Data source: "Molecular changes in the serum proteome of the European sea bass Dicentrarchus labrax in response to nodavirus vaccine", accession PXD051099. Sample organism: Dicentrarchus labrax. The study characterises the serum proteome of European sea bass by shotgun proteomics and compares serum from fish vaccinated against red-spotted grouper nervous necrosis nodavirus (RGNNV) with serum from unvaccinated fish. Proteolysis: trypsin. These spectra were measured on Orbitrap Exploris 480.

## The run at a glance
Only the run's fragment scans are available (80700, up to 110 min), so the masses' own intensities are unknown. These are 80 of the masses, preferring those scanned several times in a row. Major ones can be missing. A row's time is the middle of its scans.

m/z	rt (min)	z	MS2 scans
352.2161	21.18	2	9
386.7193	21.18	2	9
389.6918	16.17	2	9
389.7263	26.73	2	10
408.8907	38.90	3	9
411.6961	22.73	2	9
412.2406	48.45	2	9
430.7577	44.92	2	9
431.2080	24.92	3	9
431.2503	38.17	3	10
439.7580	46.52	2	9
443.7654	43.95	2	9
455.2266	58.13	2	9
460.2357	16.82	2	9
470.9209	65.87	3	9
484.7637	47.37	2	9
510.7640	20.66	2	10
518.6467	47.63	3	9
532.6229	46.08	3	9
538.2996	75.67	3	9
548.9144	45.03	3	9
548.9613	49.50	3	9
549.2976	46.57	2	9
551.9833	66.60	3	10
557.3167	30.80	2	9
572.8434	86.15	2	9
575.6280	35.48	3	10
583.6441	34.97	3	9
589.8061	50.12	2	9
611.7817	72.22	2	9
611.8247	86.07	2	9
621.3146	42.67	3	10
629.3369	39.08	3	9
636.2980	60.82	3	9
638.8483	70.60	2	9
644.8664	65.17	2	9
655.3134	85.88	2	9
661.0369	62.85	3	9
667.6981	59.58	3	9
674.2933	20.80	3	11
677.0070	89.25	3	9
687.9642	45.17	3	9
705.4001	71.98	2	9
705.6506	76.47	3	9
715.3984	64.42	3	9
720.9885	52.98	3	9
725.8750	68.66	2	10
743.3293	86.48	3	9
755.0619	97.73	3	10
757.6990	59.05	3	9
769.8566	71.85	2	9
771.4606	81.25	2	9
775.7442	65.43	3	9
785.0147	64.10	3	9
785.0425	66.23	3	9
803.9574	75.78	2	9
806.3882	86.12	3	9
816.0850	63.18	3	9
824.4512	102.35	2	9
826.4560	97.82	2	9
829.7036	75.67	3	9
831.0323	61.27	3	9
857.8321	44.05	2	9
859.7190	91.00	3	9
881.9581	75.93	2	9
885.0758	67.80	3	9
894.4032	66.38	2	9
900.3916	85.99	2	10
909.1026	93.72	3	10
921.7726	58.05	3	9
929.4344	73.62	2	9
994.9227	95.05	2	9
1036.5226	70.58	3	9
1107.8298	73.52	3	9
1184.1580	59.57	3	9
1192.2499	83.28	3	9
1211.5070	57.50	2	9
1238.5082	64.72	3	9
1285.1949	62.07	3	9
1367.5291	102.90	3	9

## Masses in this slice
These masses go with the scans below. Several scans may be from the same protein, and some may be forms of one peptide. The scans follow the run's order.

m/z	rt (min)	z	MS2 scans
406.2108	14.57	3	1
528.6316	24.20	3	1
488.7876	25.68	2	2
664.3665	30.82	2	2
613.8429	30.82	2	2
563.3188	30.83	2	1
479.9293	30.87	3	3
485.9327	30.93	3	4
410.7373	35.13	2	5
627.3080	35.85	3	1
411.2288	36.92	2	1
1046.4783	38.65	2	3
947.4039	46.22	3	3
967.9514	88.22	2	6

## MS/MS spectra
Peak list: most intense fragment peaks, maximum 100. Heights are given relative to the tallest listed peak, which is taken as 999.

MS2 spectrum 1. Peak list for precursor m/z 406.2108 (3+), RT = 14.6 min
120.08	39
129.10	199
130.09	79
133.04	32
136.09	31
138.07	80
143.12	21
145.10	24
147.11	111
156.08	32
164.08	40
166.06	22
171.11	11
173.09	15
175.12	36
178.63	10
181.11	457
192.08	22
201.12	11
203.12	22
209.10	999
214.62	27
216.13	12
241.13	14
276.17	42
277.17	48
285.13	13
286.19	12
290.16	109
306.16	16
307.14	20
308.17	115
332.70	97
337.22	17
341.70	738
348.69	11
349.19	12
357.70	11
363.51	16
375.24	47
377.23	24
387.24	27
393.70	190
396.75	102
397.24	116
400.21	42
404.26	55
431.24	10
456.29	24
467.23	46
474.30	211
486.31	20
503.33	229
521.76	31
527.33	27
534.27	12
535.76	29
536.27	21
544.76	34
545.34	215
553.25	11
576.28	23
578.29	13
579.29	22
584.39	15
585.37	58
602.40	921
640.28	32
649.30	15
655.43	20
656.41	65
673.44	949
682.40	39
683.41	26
ID: RRDGSVDFHK, 0.90
Protein: Fibrinogen gamma chain (A0A8C4IIX8)
Identified fragments: 147.11 (y1) | 431.24 (y3) | 214.62 (b3²⁺) | 393.70 (b7²⁺) | 467.23 (b8²⁺) | 535.76 (b9²⁺) | 129.10 (y1-H2O) | 130.09 (y1-NH3) | 521.76 (y9-H2O²⁺) | 400.21 (parent-H2O³⁺) | 120.08 (immonium F)

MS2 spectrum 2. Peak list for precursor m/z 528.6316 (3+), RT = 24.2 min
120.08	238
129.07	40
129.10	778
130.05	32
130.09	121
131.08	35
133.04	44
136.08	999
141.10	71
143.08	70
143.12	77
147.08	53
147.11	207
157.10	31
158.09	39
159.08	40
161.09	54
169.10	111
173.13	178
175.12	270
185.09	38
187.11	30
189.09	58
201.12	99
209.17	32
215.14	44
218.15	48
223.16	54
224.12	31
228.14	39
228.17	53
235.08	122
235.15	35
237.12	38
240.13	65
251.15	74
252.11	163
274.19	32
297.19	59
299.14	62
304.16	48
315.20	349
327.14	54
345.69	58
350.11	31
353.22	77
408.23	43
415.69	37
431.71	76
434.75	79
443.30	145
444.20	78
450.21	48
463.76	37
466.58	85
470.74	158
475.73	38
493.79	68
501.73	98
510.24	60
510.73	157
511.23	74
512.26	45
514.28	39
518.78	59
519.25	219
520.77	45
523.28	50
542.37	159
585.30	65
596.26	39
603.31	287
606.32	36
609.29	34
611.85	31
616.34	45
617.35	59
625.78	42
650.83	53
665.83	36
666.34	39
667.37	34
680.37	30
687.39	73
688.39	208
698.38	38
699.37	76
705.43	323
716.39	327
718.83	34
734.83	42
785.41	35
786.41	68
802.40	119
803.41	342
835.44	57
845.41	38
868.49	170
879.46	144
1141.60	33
ID: KGATTSGLYYVKPAK, 0.99
Protein: Fibrinogen gamma chain (A0A8C4IIX8)
Identified fragments: 147.11 (y1) | 218.15 (y2) | 315.20 (y3) | 443.30 (y4) | 542.37 (y5) | 705.43 (y6) | 353.22 (y6²⁺) | 868.49 (y7) | 434.75 (y7²⁺) | 603.31 (b7) | 716.39 (b8) | 879.46 (b9) | 129.10 (y1-H2O) | 130.09 (y1-NH3) | 201.12 (y2-NH3) | 297.19 (y3-H2O) | 169.10 (b2-NH3) | 240.13 (b3-NH3) | 120.08 (b3-H2O²⁺) | 585.30 (b7-H2O) | 698.38 (b8-H2O) | 699.37 (b8-NH3) | 129.07 (int. GA) | 161.09 (int. TS-CO) | 189.09 (int. TS) | 228.17 (int. VK) | 299.14 (int. YY-CO) | 327.14 (int. YY) | 136.08 (immonium Y)

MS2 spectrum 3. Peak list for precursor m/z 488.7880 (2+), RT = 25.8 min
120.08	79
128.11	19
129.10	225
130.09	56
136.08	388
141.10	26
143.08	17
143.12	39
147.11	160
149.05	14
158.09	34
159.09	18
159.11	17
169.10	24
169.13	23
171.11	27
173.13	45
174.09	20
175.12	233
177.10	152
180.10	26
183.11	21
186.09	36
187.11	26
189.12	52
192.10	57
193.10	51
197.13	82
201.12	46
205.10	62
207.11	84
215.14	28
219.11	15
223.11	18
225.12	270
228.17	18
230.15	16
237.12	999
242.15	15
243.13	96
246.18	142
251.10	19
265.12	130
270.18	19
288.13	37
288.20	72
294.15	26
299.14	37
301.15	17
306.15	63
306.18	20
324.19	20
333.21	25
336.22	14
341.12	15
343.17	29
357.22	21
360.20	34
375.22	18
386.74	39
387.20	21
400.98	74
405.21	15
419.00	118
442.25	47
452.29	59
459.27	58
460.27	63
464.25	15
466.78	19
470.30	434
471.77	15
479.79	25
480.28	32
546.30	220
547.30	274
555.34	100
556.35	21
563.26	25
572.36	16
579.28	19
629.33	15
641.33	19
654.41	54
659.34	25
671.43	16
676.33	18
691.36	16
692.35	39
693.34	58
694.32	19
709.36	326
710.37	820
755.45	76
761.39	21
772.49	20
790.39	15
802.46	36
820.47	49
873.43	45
ID: GFTVIQRR, 0.99
Protein: Fibrinogen gamma chain (A0A8C4IIX8)
Identified fragments: 175.12 (y1) | 572.36 (y4) | 671.43 (y5) | 336.22 (y5²⁺) | 772.49 (y6) | 386.74 (y6²⁺) | 460.27 (y7²⁺) | 205.10 (b2) | 306.15 (b3) | 405.21 (b4) | 802.46 (b7) | 158.09 (y1-NH3) | 442.25 (y3-NH3) | 555.34 (y4-NH3) | 654.41 (y5-NH3) | 755.45 (y6-NH3) | 288.13 (b3-H2O) | 387.20 (b4-H2O) | 629.33 (b6-NH3) | 177.10 (a2) | 479.79 (parent-H2O²⁺) | 480.28 (parent-NH3²⁺) | 120.08 (immonium F)
Another precursor seems to contribute: TYYSVNAR (2+), giving 265.12 (b2) | 360.20 (y3) | 459.27 (y4) | 546.30 (y5) | 709.36 (y6)

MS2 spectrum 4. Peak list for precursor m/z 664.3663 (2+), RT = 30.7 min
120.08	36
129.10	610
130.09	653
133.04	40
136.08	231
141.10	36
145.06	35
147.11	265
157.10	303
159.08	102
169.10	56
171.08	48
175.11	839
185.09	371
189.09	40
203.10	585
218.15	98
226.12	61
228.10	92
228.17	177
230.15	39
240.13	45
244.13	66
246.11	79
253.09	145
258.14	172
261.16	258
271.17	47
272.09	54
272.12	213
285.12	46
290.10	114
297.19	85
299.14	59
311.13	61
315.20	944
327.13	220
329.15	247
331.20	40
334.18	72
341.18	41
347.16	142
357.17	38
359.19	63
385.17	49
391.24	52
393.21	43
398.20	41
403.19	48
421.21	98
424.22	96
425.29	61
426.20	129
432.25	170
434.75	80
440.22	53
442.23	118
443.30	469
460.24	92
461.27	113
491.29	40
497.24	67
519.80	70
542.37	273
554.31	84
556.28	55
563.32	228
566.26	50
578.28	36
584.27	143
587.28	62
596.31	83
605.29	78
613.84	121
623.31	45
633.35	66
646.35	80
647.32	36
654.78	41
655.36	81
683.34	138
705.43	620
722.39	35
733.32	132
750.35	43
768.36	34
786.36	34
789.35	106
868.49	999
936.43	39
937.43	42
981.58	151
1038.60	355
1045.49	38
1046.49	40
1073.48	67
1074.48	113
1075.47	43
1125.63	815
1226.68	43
Against scan 2, this peptide measures about 256.15 Da lighter. Shared peaks include scan 2's y1, y2, y3, y4, y5, y6, y7 and y7²⁺. Moved by the same mass: scan 2's b7 to 347.16 (b4 here), b8 to 460.24 (b5 here).
ID: TTSGLYYVKPAK, 0.99
Protein: Fibrinogen gamma chain (A0A8C4IIX8)
Identified fragments: 147.11 (y1) | 218.15 (y2) | 315.20 (y3) | 443.30 (y4) | 542.37 (y5) | 705.43 (y6) | 868.49 (y7) | 434.75 (y7²⁺) | 981.58 (y8) | 491.29 (y8²⁺) | 1038.60 (y9) | 519.80 (y9²⁺) | 1125.63 (y10) | 563.32 (y10²⁺) | 1226.68 (y11) | 613.84 (y11²⁺) | 203.10 (b2) | 347.16 (b4) | 460.24 (b5) | 786.36 (b7) | 129.10 (y1-H2O) | 130.09 (y1-NH3) | 297.19 (y3-H2O) | 425.29 (y4-H2O) | 554.31 (y10-H2O²⁺) | 185.09 (b2-H2O) | 272.12 (b3-H2O) | 329.15 (b4-H2O) | 442.23 (b5-H2O) | 605.29 (b6-H2O) | 768.36 (b7-H2O) | 175.11 (a2) | 432.25 (a5) | 655.36 (parent-H2O²⁺) | 141.10 (int. PA-CO) | 145.06 (int. SG) | 169.10 (int. PA) | 171.08 (int. TS-H2O) | 189.09 (int. TS) | 228.10 (int. TSG-H2O) | 228.17 (int. VK) | 240.13 (int. SGL-H2O) | 246.11 (int. TSG) | 258.14 (int. SGL) | 299.14 (int. YY-CO) | 327.13 (int. YY) | 334.18 (int. GLY) | 359.19 (int. TSGL) | 391.24 (int. YVK) | 421.21 (int. SGLY) | 426.20 (int. YYV) | 440.22 (int. LYY) | 497.24 (int. GLYY) | 136.08 (immonium Y)

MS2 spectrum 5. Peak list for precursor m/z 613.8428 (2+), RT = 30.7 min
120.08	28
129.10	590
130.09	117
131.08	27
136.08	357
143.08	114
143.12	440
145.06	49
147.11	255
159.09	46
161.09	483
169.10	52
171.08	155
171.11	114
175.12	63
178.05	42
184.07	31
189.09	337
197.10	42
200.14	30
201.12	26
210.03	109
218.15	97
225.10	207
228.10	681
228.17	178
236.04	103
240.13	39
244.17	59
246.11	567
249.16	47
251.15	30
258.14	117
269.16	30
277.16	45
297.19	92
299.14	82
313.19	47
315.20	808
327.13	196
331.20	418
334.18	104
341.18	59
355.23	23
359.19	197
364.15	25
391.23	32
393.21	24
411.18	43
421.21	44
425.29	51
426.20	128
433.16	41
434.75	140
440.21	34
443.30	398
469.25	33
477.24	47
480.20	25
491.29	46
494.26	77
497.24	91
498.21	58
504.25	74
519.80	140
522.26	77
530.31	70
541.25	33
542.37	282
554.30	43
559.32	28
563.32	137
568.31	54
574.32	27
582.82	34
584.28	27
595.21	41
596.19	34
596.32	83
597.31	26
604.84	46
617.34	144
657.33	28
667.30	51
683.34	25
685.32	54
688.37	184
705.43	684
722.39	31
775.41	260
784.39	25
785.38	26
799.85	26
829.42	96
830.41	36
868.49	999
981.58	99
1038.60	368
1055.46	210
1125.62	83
Against scan 4, this peptide measures about 101.05 Da lighter. Recurring here: that scan's y7, y7²⁺, y8, y8²⁺, y9, y9²⁺, y10 and y10²⁺. Shifted by that mass: that scan's b4 to 246.11 (b3 here), b5 to 359.19 (b4 here), b7 to 685.32 (b6 here).
ID: TSGLYYVKPAK, 0.99
Protein: Fibrinogen gamma chain (A0A8C4IIX8)
Identified fragments: 147.11 (y1) | 218.15 (y2) | 315.20 (y3) | 443.30 (y4) | 542.37 (y5) | 705.43 (y6) | 868.49 (y7) | 434.75 (y7²⁺) | 981.58 (y8) | 491.29 (y8²⁺) | 1038.60 (y9) | 519.80 (y9²⁺) | 1125.62 (y10) | 563.32 (y10²⁺) | 189.09 (b2) | 246.11 (b3) | 359.19 (b4) | 522.26 (b5) | 685.32 (b6) | 784.39 (b7) | 129.10 (y1-H2O) | 130.09 (y1-NH3) | 200.14 (y2-H2O) | 201.12 (y2-NH3) | 297.19 (y3-H2O) | 425.29 (y4-H2O) | 171.08 (b2-H2O) | 228.10 (b3-H2O) | 341.18 (b4-H2O) | 504.25 (b5-H2O) | 667.30 (b6-H2O) | 161.09 (a2) | 331.20 (a4) | 494.26 (a5) | 657.33 (a6) | 604.84 (parent-H2O²⁺) | 143.12 (int. GL-CO) | 145.06 (int. SG) | 169.10 (int. PA) | 171.11 (int. GL) | 228.17 (int. VK) | 240.13 (int. SGL-H2O) | 249.16 (int. LY-CO) | 258.14 (int. SGL) | 277.16 (int. LY) | 299.14 (int. YY-CO) | 327.13 (int. YY) | 334.18 (int. GLY) | 391.23 (int. YVK) | 421.21 (int. SGLY) | 426.20 (int. YYV) | 440.21 (int. LYY) | 497.24 (int. GLYY) | 136.08 (immonium Y)

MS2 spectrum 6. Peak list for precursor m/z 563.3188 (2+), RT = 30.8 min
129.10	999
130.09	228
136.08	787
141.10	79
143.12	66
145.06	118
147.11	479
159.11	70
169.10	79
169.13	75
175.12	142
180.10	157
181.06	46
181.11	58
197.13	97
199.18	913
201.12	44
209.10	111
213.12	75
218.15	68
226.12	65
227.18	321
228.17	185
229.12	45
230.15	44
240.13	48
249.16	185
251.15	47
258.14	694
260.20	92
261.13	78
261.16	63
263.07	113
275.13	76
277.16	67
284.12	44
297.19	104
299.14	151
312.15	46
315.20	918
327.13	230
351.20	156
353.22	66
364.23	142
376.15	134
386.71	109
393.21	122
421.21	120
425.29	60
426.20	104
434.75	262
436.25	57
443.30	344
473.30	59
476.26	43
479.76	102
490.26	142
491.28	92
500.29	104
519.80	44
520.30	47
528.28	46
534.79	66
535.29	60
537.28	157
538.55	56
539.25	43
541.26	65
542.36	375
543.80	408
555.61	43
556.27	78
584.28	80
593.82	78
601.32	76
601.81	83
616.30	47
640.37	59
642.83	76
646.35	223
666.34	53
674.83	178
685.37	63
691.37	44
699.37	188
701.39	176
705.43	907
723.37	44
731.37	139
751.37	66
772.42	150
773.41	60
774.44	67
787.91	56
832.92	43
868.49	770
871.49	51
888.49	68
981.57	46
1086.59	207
Against scan 5, the neutral mass is about 101.05 Da lighter. Shared peaks include scan 5's y3, y4, y5, y6, y7, y7²⁺, y8 and y9²⁺. Moved by the same mass: that scan's b3 to 145.06 (b2 here), b4 to 258.14 (b3 here), b5 to 421.21 (b4 here).
ID: SGLYYVKPAK, 0.99
Protein: Fibrinogen gamma chain (A0A8C4IIX8)
Identified fragments: 147.11 (y1) | 218.15 (y2) | 315.20 (y3) | 443.30 (y4) | 542.36 (y5) | 705.43 (y6) | 353.22 (y6²⁺) | 868.49 (y7) | 434.75 (y7²⁺) | 981.57 (y8) | 519.80 (y9²⁺) | 145.06 (b2) | 258.14 (b3) | 421.21 (b4) | 490.26 (b9²⁺) | 129.10 (y1-H2O) | 130.09 (y1-NH3) | 201.12 (y2-NH3) | 297.19 (y3-H2O) | 425.29 (y4-H2O) | 240.13 (b3-H2O) | 230.15 (a3) | 393.21 (a4) | 141.10 (int. PA-CO) | 169.10 (int. PA) | 228.17 (int. VK) | 249.16 (int. LY-CO) | 277.16 (int. LY) | 299.14 (int. YY-CO) | 327.13 (int. YY) | 136.08 (immonium Y) | 520.30 (y9²⁺ isotope)

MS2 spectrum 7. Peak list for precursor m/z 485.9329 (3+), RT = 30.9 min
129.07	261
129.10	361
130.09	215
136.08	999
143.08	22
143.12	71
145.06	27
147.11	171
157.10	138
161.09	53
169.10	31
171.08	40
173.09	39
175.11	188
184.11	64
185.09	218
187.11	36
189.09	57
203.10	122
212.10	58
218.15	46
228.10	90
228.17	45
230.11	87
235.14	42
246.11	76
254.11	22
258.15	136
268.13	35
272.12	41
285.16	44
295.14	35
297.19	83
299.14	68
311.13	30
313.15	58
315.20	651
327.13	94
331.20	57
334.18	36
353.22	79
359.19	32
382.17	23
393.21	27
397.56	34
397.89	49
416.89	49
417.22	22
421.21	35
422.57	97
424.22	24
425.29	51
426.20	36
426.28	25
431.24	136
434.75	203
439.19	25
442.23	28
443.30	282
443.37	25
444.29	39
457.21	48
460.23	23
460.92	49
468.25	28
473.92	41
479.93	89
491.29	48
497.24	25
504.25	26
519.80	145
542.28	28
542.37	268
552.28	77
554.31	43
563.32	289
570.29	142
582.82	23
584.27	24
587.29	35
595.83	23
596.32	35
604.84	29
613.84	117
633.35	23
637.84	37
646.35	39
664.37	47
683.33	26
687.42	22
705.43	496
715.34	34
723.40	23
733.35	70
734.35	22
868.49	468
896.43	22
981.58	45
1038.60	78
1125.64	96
Against scan 4, this peptide measures about 128.06 Da heavier. Shared peaks include scan 4's y7²⁺, y8, y8²⁺, y9, y9²⁺, y10, y10²⁺ and y11²⁺.
ID: GATTSGLYYVKPAK, 0.99
Protein: Fibrinogen gamma chain (A0A8C4IIX8)
Identified fragments: 147.11 (y1) | 218.15 (y2) | 315.20 (y3) | 443.30 (y4) | 542.37 (y5) | 705.43 (y6) | 353.22 (y6²⁺) | 868.49 (y7) | 434.75 (y7²⁺) | 981.58 (y8) | 491.29 (y8²⁺) | 1038.60 (y9) | 519.80 (y9²⁺) | 1125.64 (y10) | 563.32 (y10²⁺) | 613.84 (y11²⁺) | 664.37 (y12²⁺) | 129.07 (b2) | 230.11 (b3) | 129.10 (y1-H2O) | 130.09 (y1-NH3) | 297.19 (y3-H2O) | 425.29 (y4-H2O) | 554.31 (y10-H2O²⁺) | 604.84 (y11-H2O²⁺) | 212.10 (b3-H2O) | 313.15 (b4-H2O) | 457.21 (b6-H2O) | 570.29 (b7-H2O) | 733.35 (b8-H2O) | 479.93 (parent-H2O³⁺) | 145.06 (int. SG) | 161.09 (int. TS-CO) | 169.10 (int. PA) | 171.08 (int. TS-H2O) | 173.09 (int. AT) | 175.11 (int. TT-CO) | 185.09 (int. TT-H2O) | 189.09 (int. TS) | 203.10 (int. TT) | 228.10 (int. TSG-H2O) | 228.17 (int. VK) | 246.11 (int. TSG) | 258.15 (int. SGL) | 299.14 (int. YY-CO) | 327.13 (int. YY) | 334.18 (int. GLY) | 359.19 (int. TSGL) | 421.21 (int. SGLY) | 426.20 (int. YYV) | 497.24 (int. GLYY) | 136.08 (immonium Y)

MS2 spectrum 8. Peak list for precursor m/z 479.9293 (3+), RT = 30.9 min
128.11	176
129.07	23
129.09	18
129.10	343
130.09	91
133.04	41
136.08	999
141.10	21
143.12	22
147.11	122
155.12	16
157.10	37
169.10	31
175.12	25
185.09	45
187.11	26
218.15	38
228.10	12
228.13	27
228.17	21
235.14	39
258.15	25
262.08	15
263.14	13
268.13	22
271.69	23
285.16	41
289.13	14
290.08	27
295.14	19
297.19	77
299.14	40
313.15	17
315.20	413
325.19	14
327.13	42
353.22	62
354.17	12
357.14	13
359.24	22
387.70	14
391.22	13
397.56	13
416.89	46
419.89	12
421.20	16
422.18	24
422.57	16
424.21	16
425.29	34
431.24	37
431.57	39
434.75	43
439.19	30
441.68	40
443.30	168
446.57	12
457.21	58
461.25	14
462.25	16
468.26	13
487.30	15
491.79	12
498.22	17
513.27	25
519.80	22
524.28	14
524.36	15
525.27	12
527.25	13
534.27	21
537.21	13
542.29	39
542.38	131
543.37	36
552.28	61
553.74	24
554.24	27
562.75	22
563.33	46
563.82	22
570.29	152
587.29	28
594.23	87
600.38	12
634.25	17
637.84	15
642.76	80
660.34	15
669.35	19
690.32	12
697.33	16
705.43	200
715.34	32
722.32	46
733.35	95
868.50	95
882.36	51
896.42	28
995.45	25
ID: GAT[-18.0106]TSGLYYVKPAK, 0.45; GATT[-18.0106]SGLYYVKPAK, 0.40
The peaks do not settle the modification site.
Protein: Fibrinogen gamma chain (A0A8C4IIX8)
Identified fragments, taking the likeliest candidate: 147.11 (y1) | 218.15 (y2) | 315.20 (y3) | 443.30 (y4) | 542.38 (y5) | 271.69 (y5²⁺) | 705.43 (y6) | 353.22 (y6²⁺) | 868.50 (y7) | 434.75 (y7²⁺) | 519.80 (y9²⁺) | 563.33 (y10²⁺) | 129.07 (b2) | 313.15 (b4) | 457.21 (b6) | 570.29 (b7) | 733.35 (b8) | 896.42 (b9) | 129.10 (y1-H2O) | 130.09 (y1-NH3) | 297.19 (y3-H2O) | 425.29 (y4-H2O) | 295.14 (b4-H2O) | 439.19 (b6-H2O) | 552.28 (b7-H2O) | 715.34 (b8-H2O) | 285.16 (a4) | 141.10 (int. PA-CO) | 157.10 (int. T[-18.0106]T-CO) | 169.10 (int. PA) | 185.09 (int. T[-18.0106]T) | 228.17 (int. VK) | 235.14 (int. YV-CO) | 258.15 (int. SGL) | 263.14 (int. YV) | 299.14 (int. YY-CO) | 327.13 (int. YY) | 136.08 (immonium Y)

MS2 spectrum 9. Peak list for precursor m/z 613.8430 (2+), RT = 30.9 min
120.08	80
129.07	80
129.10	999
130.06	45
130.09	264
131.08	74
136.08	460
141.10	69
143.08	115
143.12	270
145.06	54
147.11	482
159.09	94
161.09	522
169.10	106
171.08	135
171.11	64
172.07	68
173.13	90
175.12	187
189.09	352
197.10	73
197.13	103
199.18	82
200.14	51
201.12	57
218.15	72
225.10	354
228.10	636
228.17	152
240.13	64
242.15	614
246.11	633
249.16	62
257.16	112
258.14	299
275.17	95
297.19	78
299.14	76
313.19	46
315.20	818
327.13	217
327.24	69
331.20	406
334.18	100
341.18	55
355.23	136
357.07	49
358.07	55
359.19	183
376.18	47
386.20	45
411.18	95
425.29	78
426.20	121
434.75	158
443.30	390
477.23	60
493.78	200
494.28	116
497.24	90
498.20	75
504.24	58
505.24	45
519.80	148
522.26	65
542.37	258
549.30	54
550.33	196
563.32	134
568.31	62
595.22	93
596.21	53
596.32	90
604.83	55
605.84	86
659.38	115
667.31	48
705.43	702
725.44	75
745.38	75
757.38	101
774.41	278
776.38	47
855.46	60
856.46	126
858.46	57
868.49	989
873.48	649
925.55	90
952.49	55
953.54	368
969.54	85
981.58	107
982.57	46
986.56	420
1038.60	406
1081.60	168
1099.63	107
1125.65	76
Same precursor as scan 5 and at about the same time. The peaks in common include that scan's y5, y6, y7, y7²⁺, y8, y9, y9²⁺ and y10²⁺.
ID: TSGLYYVKPAK, 0.99
Protein: Fibrinogen gamma chain (A0A8C4IIX8)
Identified fragments: 147.11 (y1) | 218.15 (y2) | 315.20 (y3) | 443.30 (y4) | 542.37 (y5) | 705.43 (y6) | 868.49 (y7) | 434.75 (y7²⁺) | 981.58 (y8) | 1038.60 (y9) | 519.80 (y9²⁺) | 563.32 (y10²⁺) | 189.09 (b2) | 246.11 (b3) | 359.19 (b4) | 522.26 (b5) | 129.10 (y1-H2O) | 130.09 (y1-NH3) | 200.14 (y2-H2O) | 201.12 (y2-NH3) | 297.19 (y3-H2O) | 425.29 (y4-H2O) | 171.08 (b2-H2O) | 228.10 (b3-H2O) | 341.18 (b4-H2O) | 504.24 (b5-H2O) | 667.31 (b6-H2O) | 161.09 (a2) | 331.20 (a4) | 141.10 (int. PA-CO) | 143.12 (int. GL-CO) | 145.06 (int. SG) | 169.10 (int. PA) | 171.11 (int. GL) | 228.17 (int. VK) | 240.13 (int. SGL-H2O) | 258.14 (int. SGL) | 299.14 (int. YY-CO) | 327.13 (int. YY) | 334.18 (int. GLY) | 426.20 (int. YYV) | 497.24 (int. GLYY) | 136.08 (immonium Y)

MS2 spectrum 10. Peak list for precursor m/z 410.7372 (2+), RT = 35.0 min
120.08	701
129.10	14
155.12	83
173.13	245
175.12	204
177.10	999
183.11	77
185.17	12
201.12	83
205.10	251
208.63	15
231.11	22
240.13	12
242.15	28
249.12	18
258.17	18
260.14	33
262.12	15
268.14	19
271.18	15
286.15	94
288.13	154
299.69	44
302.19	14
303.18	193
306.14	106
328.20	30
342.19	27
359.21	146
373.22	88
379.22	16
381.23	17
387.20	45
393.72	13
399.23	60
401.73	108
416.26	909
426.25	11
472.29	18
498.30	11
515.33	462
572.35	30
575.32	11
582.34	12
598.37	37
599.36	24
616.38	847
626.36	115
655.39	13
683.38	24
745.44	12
Compared with scan 3, the neutral mass is about 156.10 Da lighter. Recurring here: scan 3's b2, b3 and y1. Shifted by that mass, divided by the ion's charge: scan 3's y4 to 416.26 (y3 here), y5 to 515.33 (y4 here), y5²⁺ to 258.17 (y4²⁺ here), y6 to 616.38 (y5 here).
ID: GFTVIQR, 0.80
Protein: Fibrinogen gamma chain (A0A8C4IIX8), if the peptide is right
Identified fragments: 175.12 (y1) | 303.18 (y2) | 416.26 (y3) | 515.33 (y4) | 258.17 (y4²⁺) | 616.38 (y5) | 205.10 (b2) | 306.14 (b3) | 286.15 (y2-NH3) | 399.23 (y3-NH3) | 498.30 (y4-NH3) | 598.37 (y5-H2O) | 299.69 (y5-H2O²⁺) | 745.44 (y6-H2O) | 373.22 (y6-H2O²⁺) | 288.13 (b3-H2O) | 387.20 (b4-H2O) | 177.10 (a2) | 401.73 (parent-H2O²⁺) | 173.13 (int. TV-CO) | 183.11 (int. TV-H2O) | 201.12 (int. TV) | 231.11 (int. FT-H2O) | 242.15 (int. IQ) | 249.12 (int. FT) | 120.08 (immonium F)

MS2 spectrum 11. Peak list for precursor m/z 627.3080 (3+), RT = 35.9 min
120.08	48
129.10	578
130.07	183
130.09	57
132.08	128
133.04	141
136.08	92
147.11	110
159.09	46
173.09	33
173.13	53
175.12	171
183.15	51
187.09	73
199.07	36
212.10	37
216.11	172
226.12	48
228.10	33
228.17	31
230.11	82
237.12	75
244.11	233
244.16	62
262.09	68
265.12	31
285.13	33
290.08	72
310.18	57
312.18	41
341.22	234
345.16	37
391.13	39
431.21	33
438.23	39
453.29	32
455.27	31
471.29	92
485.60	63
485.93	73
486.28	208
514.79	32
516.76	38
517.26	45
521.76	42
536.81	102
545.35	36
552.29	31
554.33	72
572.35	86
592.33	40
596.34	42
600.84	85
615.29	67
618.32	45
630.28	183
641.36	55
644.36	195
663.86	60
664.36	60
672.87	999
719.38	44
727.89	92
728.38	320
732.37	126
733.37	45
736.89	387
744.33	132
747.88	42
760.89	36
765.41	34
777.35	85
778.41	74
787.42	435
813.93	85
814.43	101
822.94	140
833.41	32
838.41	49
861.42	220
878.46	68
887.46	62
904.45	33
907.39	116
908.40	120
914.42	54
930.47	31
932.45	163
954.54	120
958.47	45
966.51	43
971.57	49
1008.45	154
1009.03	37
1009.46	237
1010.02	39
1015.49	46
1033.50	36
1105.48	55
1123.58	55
ID: RDGSVDFHKDWVQYK, 0.90
Protein: Fibrinogen gamma chain (A0A8C4IIX8)
Identified fragments: 147.11 (y1) | 310.18 (y2) | 438.23 (y3) | 838.41 (y6) | 966.51 (y7) | 552.29 (y8²⁺) | 630.28 (b6) | 777.35 (b7) | 914.42 (b8) | 521.76 (b9²⁺) | 129.10 (y1-H2O) | 130.09 (y1-NH3) | 120.08 (immonium F) | 136.08 (immonium Y) | 159.09 (immonium W)
Another precursor seems to contribute: GWTYEC[+57.0215]NPPK (2+), giving 244.11 (b2) | 341.22 (y3) | 345.16 (b3) | 615.29 (y5) | 1008.45 (y8)

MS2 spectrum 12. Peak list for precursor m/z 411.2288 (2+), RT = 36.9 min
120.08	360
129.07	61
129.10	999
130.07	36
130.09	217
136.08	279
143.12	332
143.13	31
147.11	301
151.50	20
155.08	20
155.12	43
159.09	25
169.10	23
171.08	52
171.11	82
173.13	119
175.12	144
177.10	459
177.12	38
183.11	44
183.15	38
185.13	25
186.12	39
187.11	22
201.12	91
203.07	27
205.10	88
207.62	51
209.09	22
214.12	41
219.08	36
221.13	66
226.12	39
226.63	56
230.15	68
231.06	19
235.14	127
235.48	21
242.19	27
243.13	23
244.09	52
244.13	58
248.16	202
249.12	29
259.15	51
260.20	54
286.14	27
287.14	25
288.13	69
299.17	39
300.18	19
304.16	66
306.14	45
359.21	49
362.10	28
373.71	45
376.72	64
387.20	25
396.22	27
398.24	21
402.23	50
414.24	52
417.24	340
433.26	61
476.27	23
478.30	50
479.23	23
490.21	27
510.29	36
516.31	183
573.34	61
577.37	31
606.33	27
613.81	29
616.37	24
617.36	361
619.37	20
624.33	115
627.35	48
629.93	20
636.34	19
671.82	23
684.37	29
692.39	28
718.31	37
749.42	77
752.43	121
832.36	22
Against scan 3, the neutral mass is about 155.12 Da lighter. Recurring here: scan 3's b2, b3 and y1. Shifted by that mass: scan 3's y4 to 417.24 (y3 here), y5 to 516.31 (y4 here), y6 to 617.36 (y5 here).
ID: GFTVIQ[+0.9840]R, 0.99
Protein: Fibrinogen gamma chain (A0A8C4IIX8)
Identified fragments: 175.12 (y1) | 304.16 (y2) | 417.24 (y3) | 516.31 (y4) | 617.36 (y5) | 205.10 (b2) | 306.14 (b3) | 287.14 (y2-NH3) | 300.18 (y5-H2O²⁺) | 373.71 (y6-H2O²⁺) | 288.13 (b3-H2O) | 387.20 (b4-H2O) | 177.10 (a2) | 402.23 (parent-H2O²⁺) | 120.08 (immonium F)

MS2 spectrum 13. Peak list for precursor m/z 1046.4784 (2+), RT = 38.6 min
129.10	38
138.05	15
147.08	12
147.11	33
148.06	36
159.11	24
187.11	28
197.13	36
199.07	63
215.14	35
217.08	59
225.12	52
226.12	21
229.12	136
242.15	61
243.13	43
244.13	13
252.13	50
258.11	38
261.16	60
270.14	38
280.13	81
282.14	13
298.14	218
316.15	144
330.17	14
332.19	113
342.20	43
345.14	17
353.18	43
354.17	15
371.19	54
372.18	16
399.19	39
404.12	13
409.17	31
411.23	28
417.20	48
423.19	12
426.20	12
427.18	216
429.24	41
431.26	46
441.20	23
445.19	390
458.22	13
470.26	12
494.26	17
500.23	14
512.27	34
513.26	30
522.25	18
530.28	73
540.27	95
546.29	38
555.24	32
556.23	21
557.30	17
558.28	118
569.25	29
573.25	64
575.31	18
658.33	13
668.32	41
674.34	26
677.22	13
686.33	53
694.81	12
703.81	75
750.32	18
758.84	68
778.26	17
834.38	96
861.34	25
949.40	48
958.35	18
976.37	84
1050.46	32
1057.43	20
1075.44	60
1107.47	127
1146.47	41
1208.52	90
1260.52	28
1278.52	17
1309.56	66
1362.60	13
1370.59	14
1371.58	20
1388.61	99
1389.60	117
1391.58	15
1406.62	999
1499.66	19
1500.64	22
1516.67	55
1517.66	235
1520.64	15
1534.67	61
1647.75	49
ID: ESVEIQPTTGTDC[+57.0215]QDVANK, 0.99
Protein: Fibrinogen gamma chain (A0A8C4IIX8)
Identified fragments: 147.11 (y1) | 261.16 (y2) | 332.19 (y3) | 431.26 (y4) | 546.29 (y5) | 674.34 (y6) | 834.38 (y7) | 949.40 (y8) | 1050.46 (y9) | 1107.47 (y10) | 1208.52 (y11) | 1309.56 (y12) | 1406.62 (y13) | 703.81 (y13²⁺) | 1534.67 (y14) | 1647.75 (y15) | 217.08 (b2) | 316.15 (b3) | 445.19 (b4) | 558.28 (b5) | 686.33 (b6) | 129.10 (y1-H2O) | 244.13 (y2-NH3) | 1388.61 (y13-H2O) | 1389.60 (y13-NH3) | 694.81 (y13-H2O²⁺) | 1516.67 (y14-H2O) | 1517.66 (y14-NH3) | 758.84 (y14-H2O²⁺) | 199.07 (b2-H2O) | 298.14 (b3-H2O) | 427.18 (b4-H2O) | 540.27 (b5-H2O) | 668.32 (b6-H2O) | 417.20 (a4) | 530.28 (a5) | 159.11 (int. SV-CO) | 187.11 (int. SV) | 215.14 (int. EI-CO) | 225.12 (int. EI-H2O) | 226.12 (int. QP) | 229.12 (int. VE) | 242.15 (int. IQ) | 243.13 (int. EI) | 342.20 (int. VEI) | 353.18 (int. EIQ-H2O) | 371.19 (int. EIQ) | 404.12 (int. DC[+57.0215]Q) | 458.22 (int. PTTGT) | 470.26 (int. VEIQ) | 573.25 (int. PTTGTD)

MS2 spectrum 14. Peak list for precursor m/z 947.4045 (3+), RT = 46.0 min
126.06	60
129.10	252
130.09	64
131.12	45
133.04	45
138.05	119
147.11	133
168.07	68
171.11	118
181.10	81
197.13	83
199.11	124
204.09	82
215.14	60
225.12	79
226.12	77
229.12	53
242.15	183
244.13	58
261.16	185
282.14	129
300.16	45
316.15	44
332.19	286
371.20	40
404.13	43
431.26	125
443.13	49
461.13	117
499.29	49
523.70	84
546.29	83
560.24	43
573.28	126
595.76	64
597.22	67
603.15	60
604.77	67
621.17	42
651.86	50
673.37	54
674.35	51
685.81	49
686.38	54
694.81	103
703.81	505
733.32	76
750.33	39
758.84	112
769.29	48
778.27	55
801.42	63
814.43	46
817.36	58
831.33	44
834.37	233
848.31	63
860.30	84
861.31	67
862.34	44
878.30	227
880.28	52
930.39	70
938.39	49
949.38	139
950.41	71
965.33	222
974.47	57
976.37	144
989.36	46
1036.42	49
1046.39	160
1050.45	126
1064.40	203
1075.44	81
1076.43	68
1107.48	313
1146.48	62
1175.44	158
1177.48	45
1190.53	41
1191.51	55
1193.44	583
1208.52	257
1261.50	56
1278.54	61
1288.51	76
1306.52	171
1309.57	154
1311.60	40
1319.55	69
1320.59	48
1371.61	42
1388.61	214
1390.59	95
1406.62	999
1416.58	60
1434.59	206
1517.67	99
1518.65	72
Against scan 13, this peptide measures about 748.25 Da heavier. Shared peaks include scan 13's y6, y7, y9, y10, y11, y12, y13 and y13²⁺. Moved by the same mass: scan 13's b2 to 965.33 (b8 here), b3 to 1064.40 (b9 here), b4 to 1193.44 (b10 here), b5 to 1306.52 (b11 here), b6 to 1434.59 (b12 here).
ID: C[+39.9949]SETC[+57.0215]KESVEIQPTTGTDC[+57.0215]QDVANK, 0.70
Protein: Fibrinogen gamma chain (A0A8C4IIX8), if the peptide is right
Identified fragments: 147.11 (y1) | 261.16 (y2) | 332.19 (y3) | 431.26 (y4) | 546.29 (y5) | 674.35 (y6) | 834.37 (y7) | 1050.45 (y9) | 1107.48 (y10) | 1208.52 (y11) | 604.77 (y11²⁺) | 1309.57 (y12) | 1406.62 (y13) | 703.81 (y13²⁺) | 1190.53 (y21²⁺) | 461.13 (b4) | 621.17 (b5) | 878.30 (b7) | 965.33 (b8) | 1064.40 (b9) | 1193.44 (b10) | 597.22 (b10²⁺) | 1306.52 (b11) | 1434.59 (b12) | 129.10 (y1-H2O) | 130.09 (y1-NH3) | 244.13 (y2-NH3) | 817.36 (y7-NH3) | 595.76 (y11-H2O²⁺) | 1388.61 (y13-H2O) | 694.81 (y13-H2O²⁺) | 1517.67 (y14-NH3) | 758.84 (y14-H2O²⁺) | 443.13 (b4-H2O) | 603.15 (b5-H2O) | 860.30 (b7-H2O) | 1046.39 (b9-H2O) | 523.70 (b9-H2O²⁺) | 1175.44 (b10-H2O) | 1288.51 (b11-H2O) | 1416.58 (b12-H2O) | 1278.54 (a11) | 171.11 (int. VA) | 181.10 (int. PT-H2O) | 199.11 (int. PT) | 226.12 (int. QP) | 229.12 (int. VE) | 242.15 (int. IQ) | 282.14 (int. PTT-H2O) | 300.16 (int. PTT) | 316.15 (int. ESV) | 371.20 (int. EIQ) | 404.13 (int. DC[+57.0215]Q) | 133.04 (immonium C(cam))

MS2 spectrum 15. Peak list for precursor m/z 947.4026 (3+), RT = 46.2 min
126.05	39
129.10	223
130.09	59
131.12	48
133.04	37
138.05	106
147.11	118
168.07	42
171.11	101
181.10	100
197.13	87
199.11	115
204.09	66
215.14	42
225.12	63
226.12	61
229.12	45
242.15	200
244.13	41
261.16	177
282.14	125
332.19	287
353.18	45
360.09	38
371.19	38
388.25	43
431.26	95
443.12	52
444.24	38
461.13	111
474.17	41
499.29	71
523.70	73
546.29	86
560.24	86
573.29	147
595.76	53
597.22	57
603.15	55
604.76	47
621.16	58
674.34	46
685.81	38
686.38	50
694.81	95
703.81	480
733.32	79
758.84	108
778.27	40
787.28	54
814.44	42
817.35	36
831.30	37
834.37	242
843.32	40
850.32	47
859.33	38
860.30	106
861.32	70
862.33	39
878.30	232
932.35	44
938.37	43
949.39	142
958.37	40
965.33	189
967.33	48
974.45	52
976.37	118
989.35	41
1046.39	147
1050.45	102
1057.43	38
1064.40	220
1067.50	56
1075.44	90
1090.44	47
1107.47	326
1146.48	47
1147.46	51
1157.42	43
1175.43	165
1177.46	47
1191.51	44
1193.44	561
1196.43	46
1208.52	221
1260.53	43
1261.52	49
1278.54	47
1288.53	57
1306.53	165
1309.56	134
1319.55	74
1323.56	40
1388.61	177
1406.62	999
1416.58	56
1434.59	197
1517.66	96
Compared with scan 13, this peptide measures about 748.24 Da heavier. Recurring here: that scan's y6, y7, y9, y10, y11, y12, y13 and y13²⁺. Shifted by that mass: that scan's b2 to 965.33 (b8 here), b3 to 1064.40 (b9 here), b4 to 1193.44 (b10 here), b5 to 1306.53 (b11 here), b6 to 1434.59 (b12 here).
ID: C[+39.9949]SETC[+57.0215]KESVEIQPTTGTDC[+57.0215]QDVANK, 0.70
Protein: Fibrinogen gamma chain (A0A8C4IIX8), if the peptide is right
Identified fragments: 147.11 (y1) | 261.16 (y2) | 332.19 (y3) | 431.26 (y4) | 546.29 (y5) | 674.34 (y6) | 834.37 (y7) | 1050.45 (y9) | 1107.47 (y10) | 1208.52 (y11) | 604.76 (y11²⁺) | 1309.56 (y12) | 1406.62 (y13) | 703.81 (y13²⁺) | 360.09 (b3) | 461.13 (b4) | 621.16 (b5) | 878.30 (b7) | 965.33 (b8) | 1064.40 (b9) | 1193.44 (b10) | 597.22 (b10²⁺) | 1306.53 (b11) | 1434.59 (b12) | 129.10 (y1-H2O) | 130.09 (y1-NH3) | 244.13 (y2-NH3) | 817.35 (y7-NH3) | 1090.44 (y10-NH3) | 595.76 (y11-H2O²⁺) | 1388.61 (y13-H2O) | 694.81 (y13-H2O²⁺) | 1517.66 (y14-NH3) | 758.84 (y14-H2O²⁺) | 443.12 (b4-H2O) | 603.15 (b5-H2O) | 860.30 (b7-H2O) | 474.17 (b8-H2O²⁺) | 1046.39 (b9-H2O) | 523.70 (b9-H2O²⁺) | 1175.43 (b10-H2O) | 1288.53 (b11-H2O) | 1416.58 (b12-H2O) | 1278.54 (a11) | 171.11 (int. VA) | 181.10 (int. PT-H2O) | 199.11 (int. PT) | 226.12 (int. QP) | 229.12 (int. VE) | 242.15 (int. IQ) | 353.18 (int. EIQ-H2O) | 371.19 (int. EIQ) | 444.24 (int. KESV) | 133.04 (immonium C(cam))

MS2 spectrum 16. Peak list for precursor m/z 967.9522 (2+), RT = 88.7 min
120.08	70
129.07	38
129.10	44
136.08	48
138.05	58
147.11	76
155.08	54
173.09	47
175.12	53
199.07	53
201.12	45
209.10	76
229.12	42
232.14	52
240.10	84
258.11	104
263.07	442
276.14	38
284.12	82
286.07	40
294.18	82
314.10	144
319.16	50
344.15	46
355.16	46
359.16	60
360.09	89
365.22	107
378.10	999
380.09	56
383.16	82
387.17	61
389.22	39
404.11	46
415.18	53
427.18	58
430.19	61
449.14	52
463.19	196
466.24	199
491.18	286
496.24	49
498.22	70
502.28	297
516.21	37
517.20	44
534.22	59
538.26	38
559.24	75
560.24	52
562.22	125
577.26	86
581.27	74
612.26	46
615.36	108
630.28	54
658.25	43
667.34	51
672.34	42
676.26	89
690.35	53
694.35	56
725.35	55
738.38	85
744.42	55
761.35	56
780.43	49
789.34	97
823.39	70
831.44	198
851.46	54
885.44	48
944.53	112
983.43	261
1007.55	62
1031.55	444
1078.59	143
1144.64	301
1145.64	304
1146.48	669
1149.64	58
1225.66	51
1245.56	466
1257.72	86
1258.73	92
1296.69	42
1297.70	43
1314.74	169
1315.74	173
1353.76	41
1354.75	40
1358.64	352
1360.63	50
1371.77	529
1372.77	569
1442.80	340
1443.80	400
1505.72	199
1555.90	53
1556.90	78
ID: ATEQFLVYC[+57.0215]EIDSFGR, 0.99
Protein: Fibrinogen gamma chain (A0A8C4IIX8)
Identified fragments: 175.12 (y1) | 232.14 (y2) | 466.24 (y4) | 581.27 (y5) | 694.35 (y6) | 823.39 (y7) | 983.43 (y8) | 1146.48 (y9) | 1245.56 (y10) | 1358.64 (y11) | 1505.72 (y12) | 173.09 (b2) | 430.19 (b4) | 577.26 (b5) | 690.35 (b6) | 155.08 (b2-H2O) | 284.12 (b3-H2O) | 559.24 (b5-H2O) | 560.24 (b5-NH3) | 672.34 (b6-H2O) | 359.16 (int. TEQ) | 389.22 (int. QFL) | 120.08 (immonium F) | 136.08 (immonium Y)

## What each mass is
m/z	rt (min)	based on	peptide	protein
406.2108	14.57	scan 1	RRDGSVDFHK	Fibrinogen gamma chain (A0A8C4IIX8)
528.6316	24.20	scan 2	KGATTSGLYYVKPAK	Fibrinogen gamma chain (A0A8C4IIX8)
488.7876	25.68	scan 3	GFTVIQRR	Fibrinogen gamma chain (A0A8C4IIX8)
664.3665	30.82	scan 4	TTSGLYYVKPAK	Fibrinogen gamma chain (A0A8C4IIX8)
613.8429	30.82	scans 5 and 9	TSGLYYVKPAK	Fibrinogen gamma chain (A0A8C4IIX8)
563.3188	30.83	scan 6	SGLYYVKPAK	Fibrinogen gamma chain (A0A8C4IIX8)
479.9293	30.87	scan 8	GAT[-18.0106]TSGLYYVKPAK (site uncertain)	Fibrinogen gamma chain (A0A8C4IIX8)
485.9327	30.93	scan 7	GATTSGLYYVKPAK	Fibrinogen gamma chain (A0A8C4IIX8)
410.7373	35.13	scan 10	GFTVIQR (uncertain)	Fibrinogen gamma chain (A0A8C4IIX8), if the peptide is right
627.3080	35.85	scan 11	RDGSVDFHKDWVQYK	Fibrinogen gamma chain (A0A8C4IIX8)
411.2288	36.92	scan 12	GFTVIQ[+0.9840]R	Fibrinogen gamma chain (A0A8C4IIX8)
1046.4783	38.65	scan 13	ESVEIQPTTGTDC[+57.0215]QDVANK	Fibrinogen gamma chain (A0A8C4IIX8)
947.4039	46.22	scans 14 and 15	C[+39.9949]SETC[+57.0215]KESVEIQPTTGTDC[+57.0215]QDVANK (uncertain)	Fibrinogen gamma chain (A0A8C4IIX8), if the peptide is right
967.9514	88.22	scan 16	ATEQFLVYC[+57.0215]EIDSFGR	Fibrinogen gamma chain (A0A8C4IIX8)

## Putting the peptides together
- Scans 1, 2, 3, 4, 5, 6, 7, 8, 9, 11, 12, 13 and 16: 11 peptides of Fibrinogen gamma chain (A0A8C4IIX8). These scans cover residues 161-232 of its 431 residues. Scans 10, 14 and 15 may belong here too.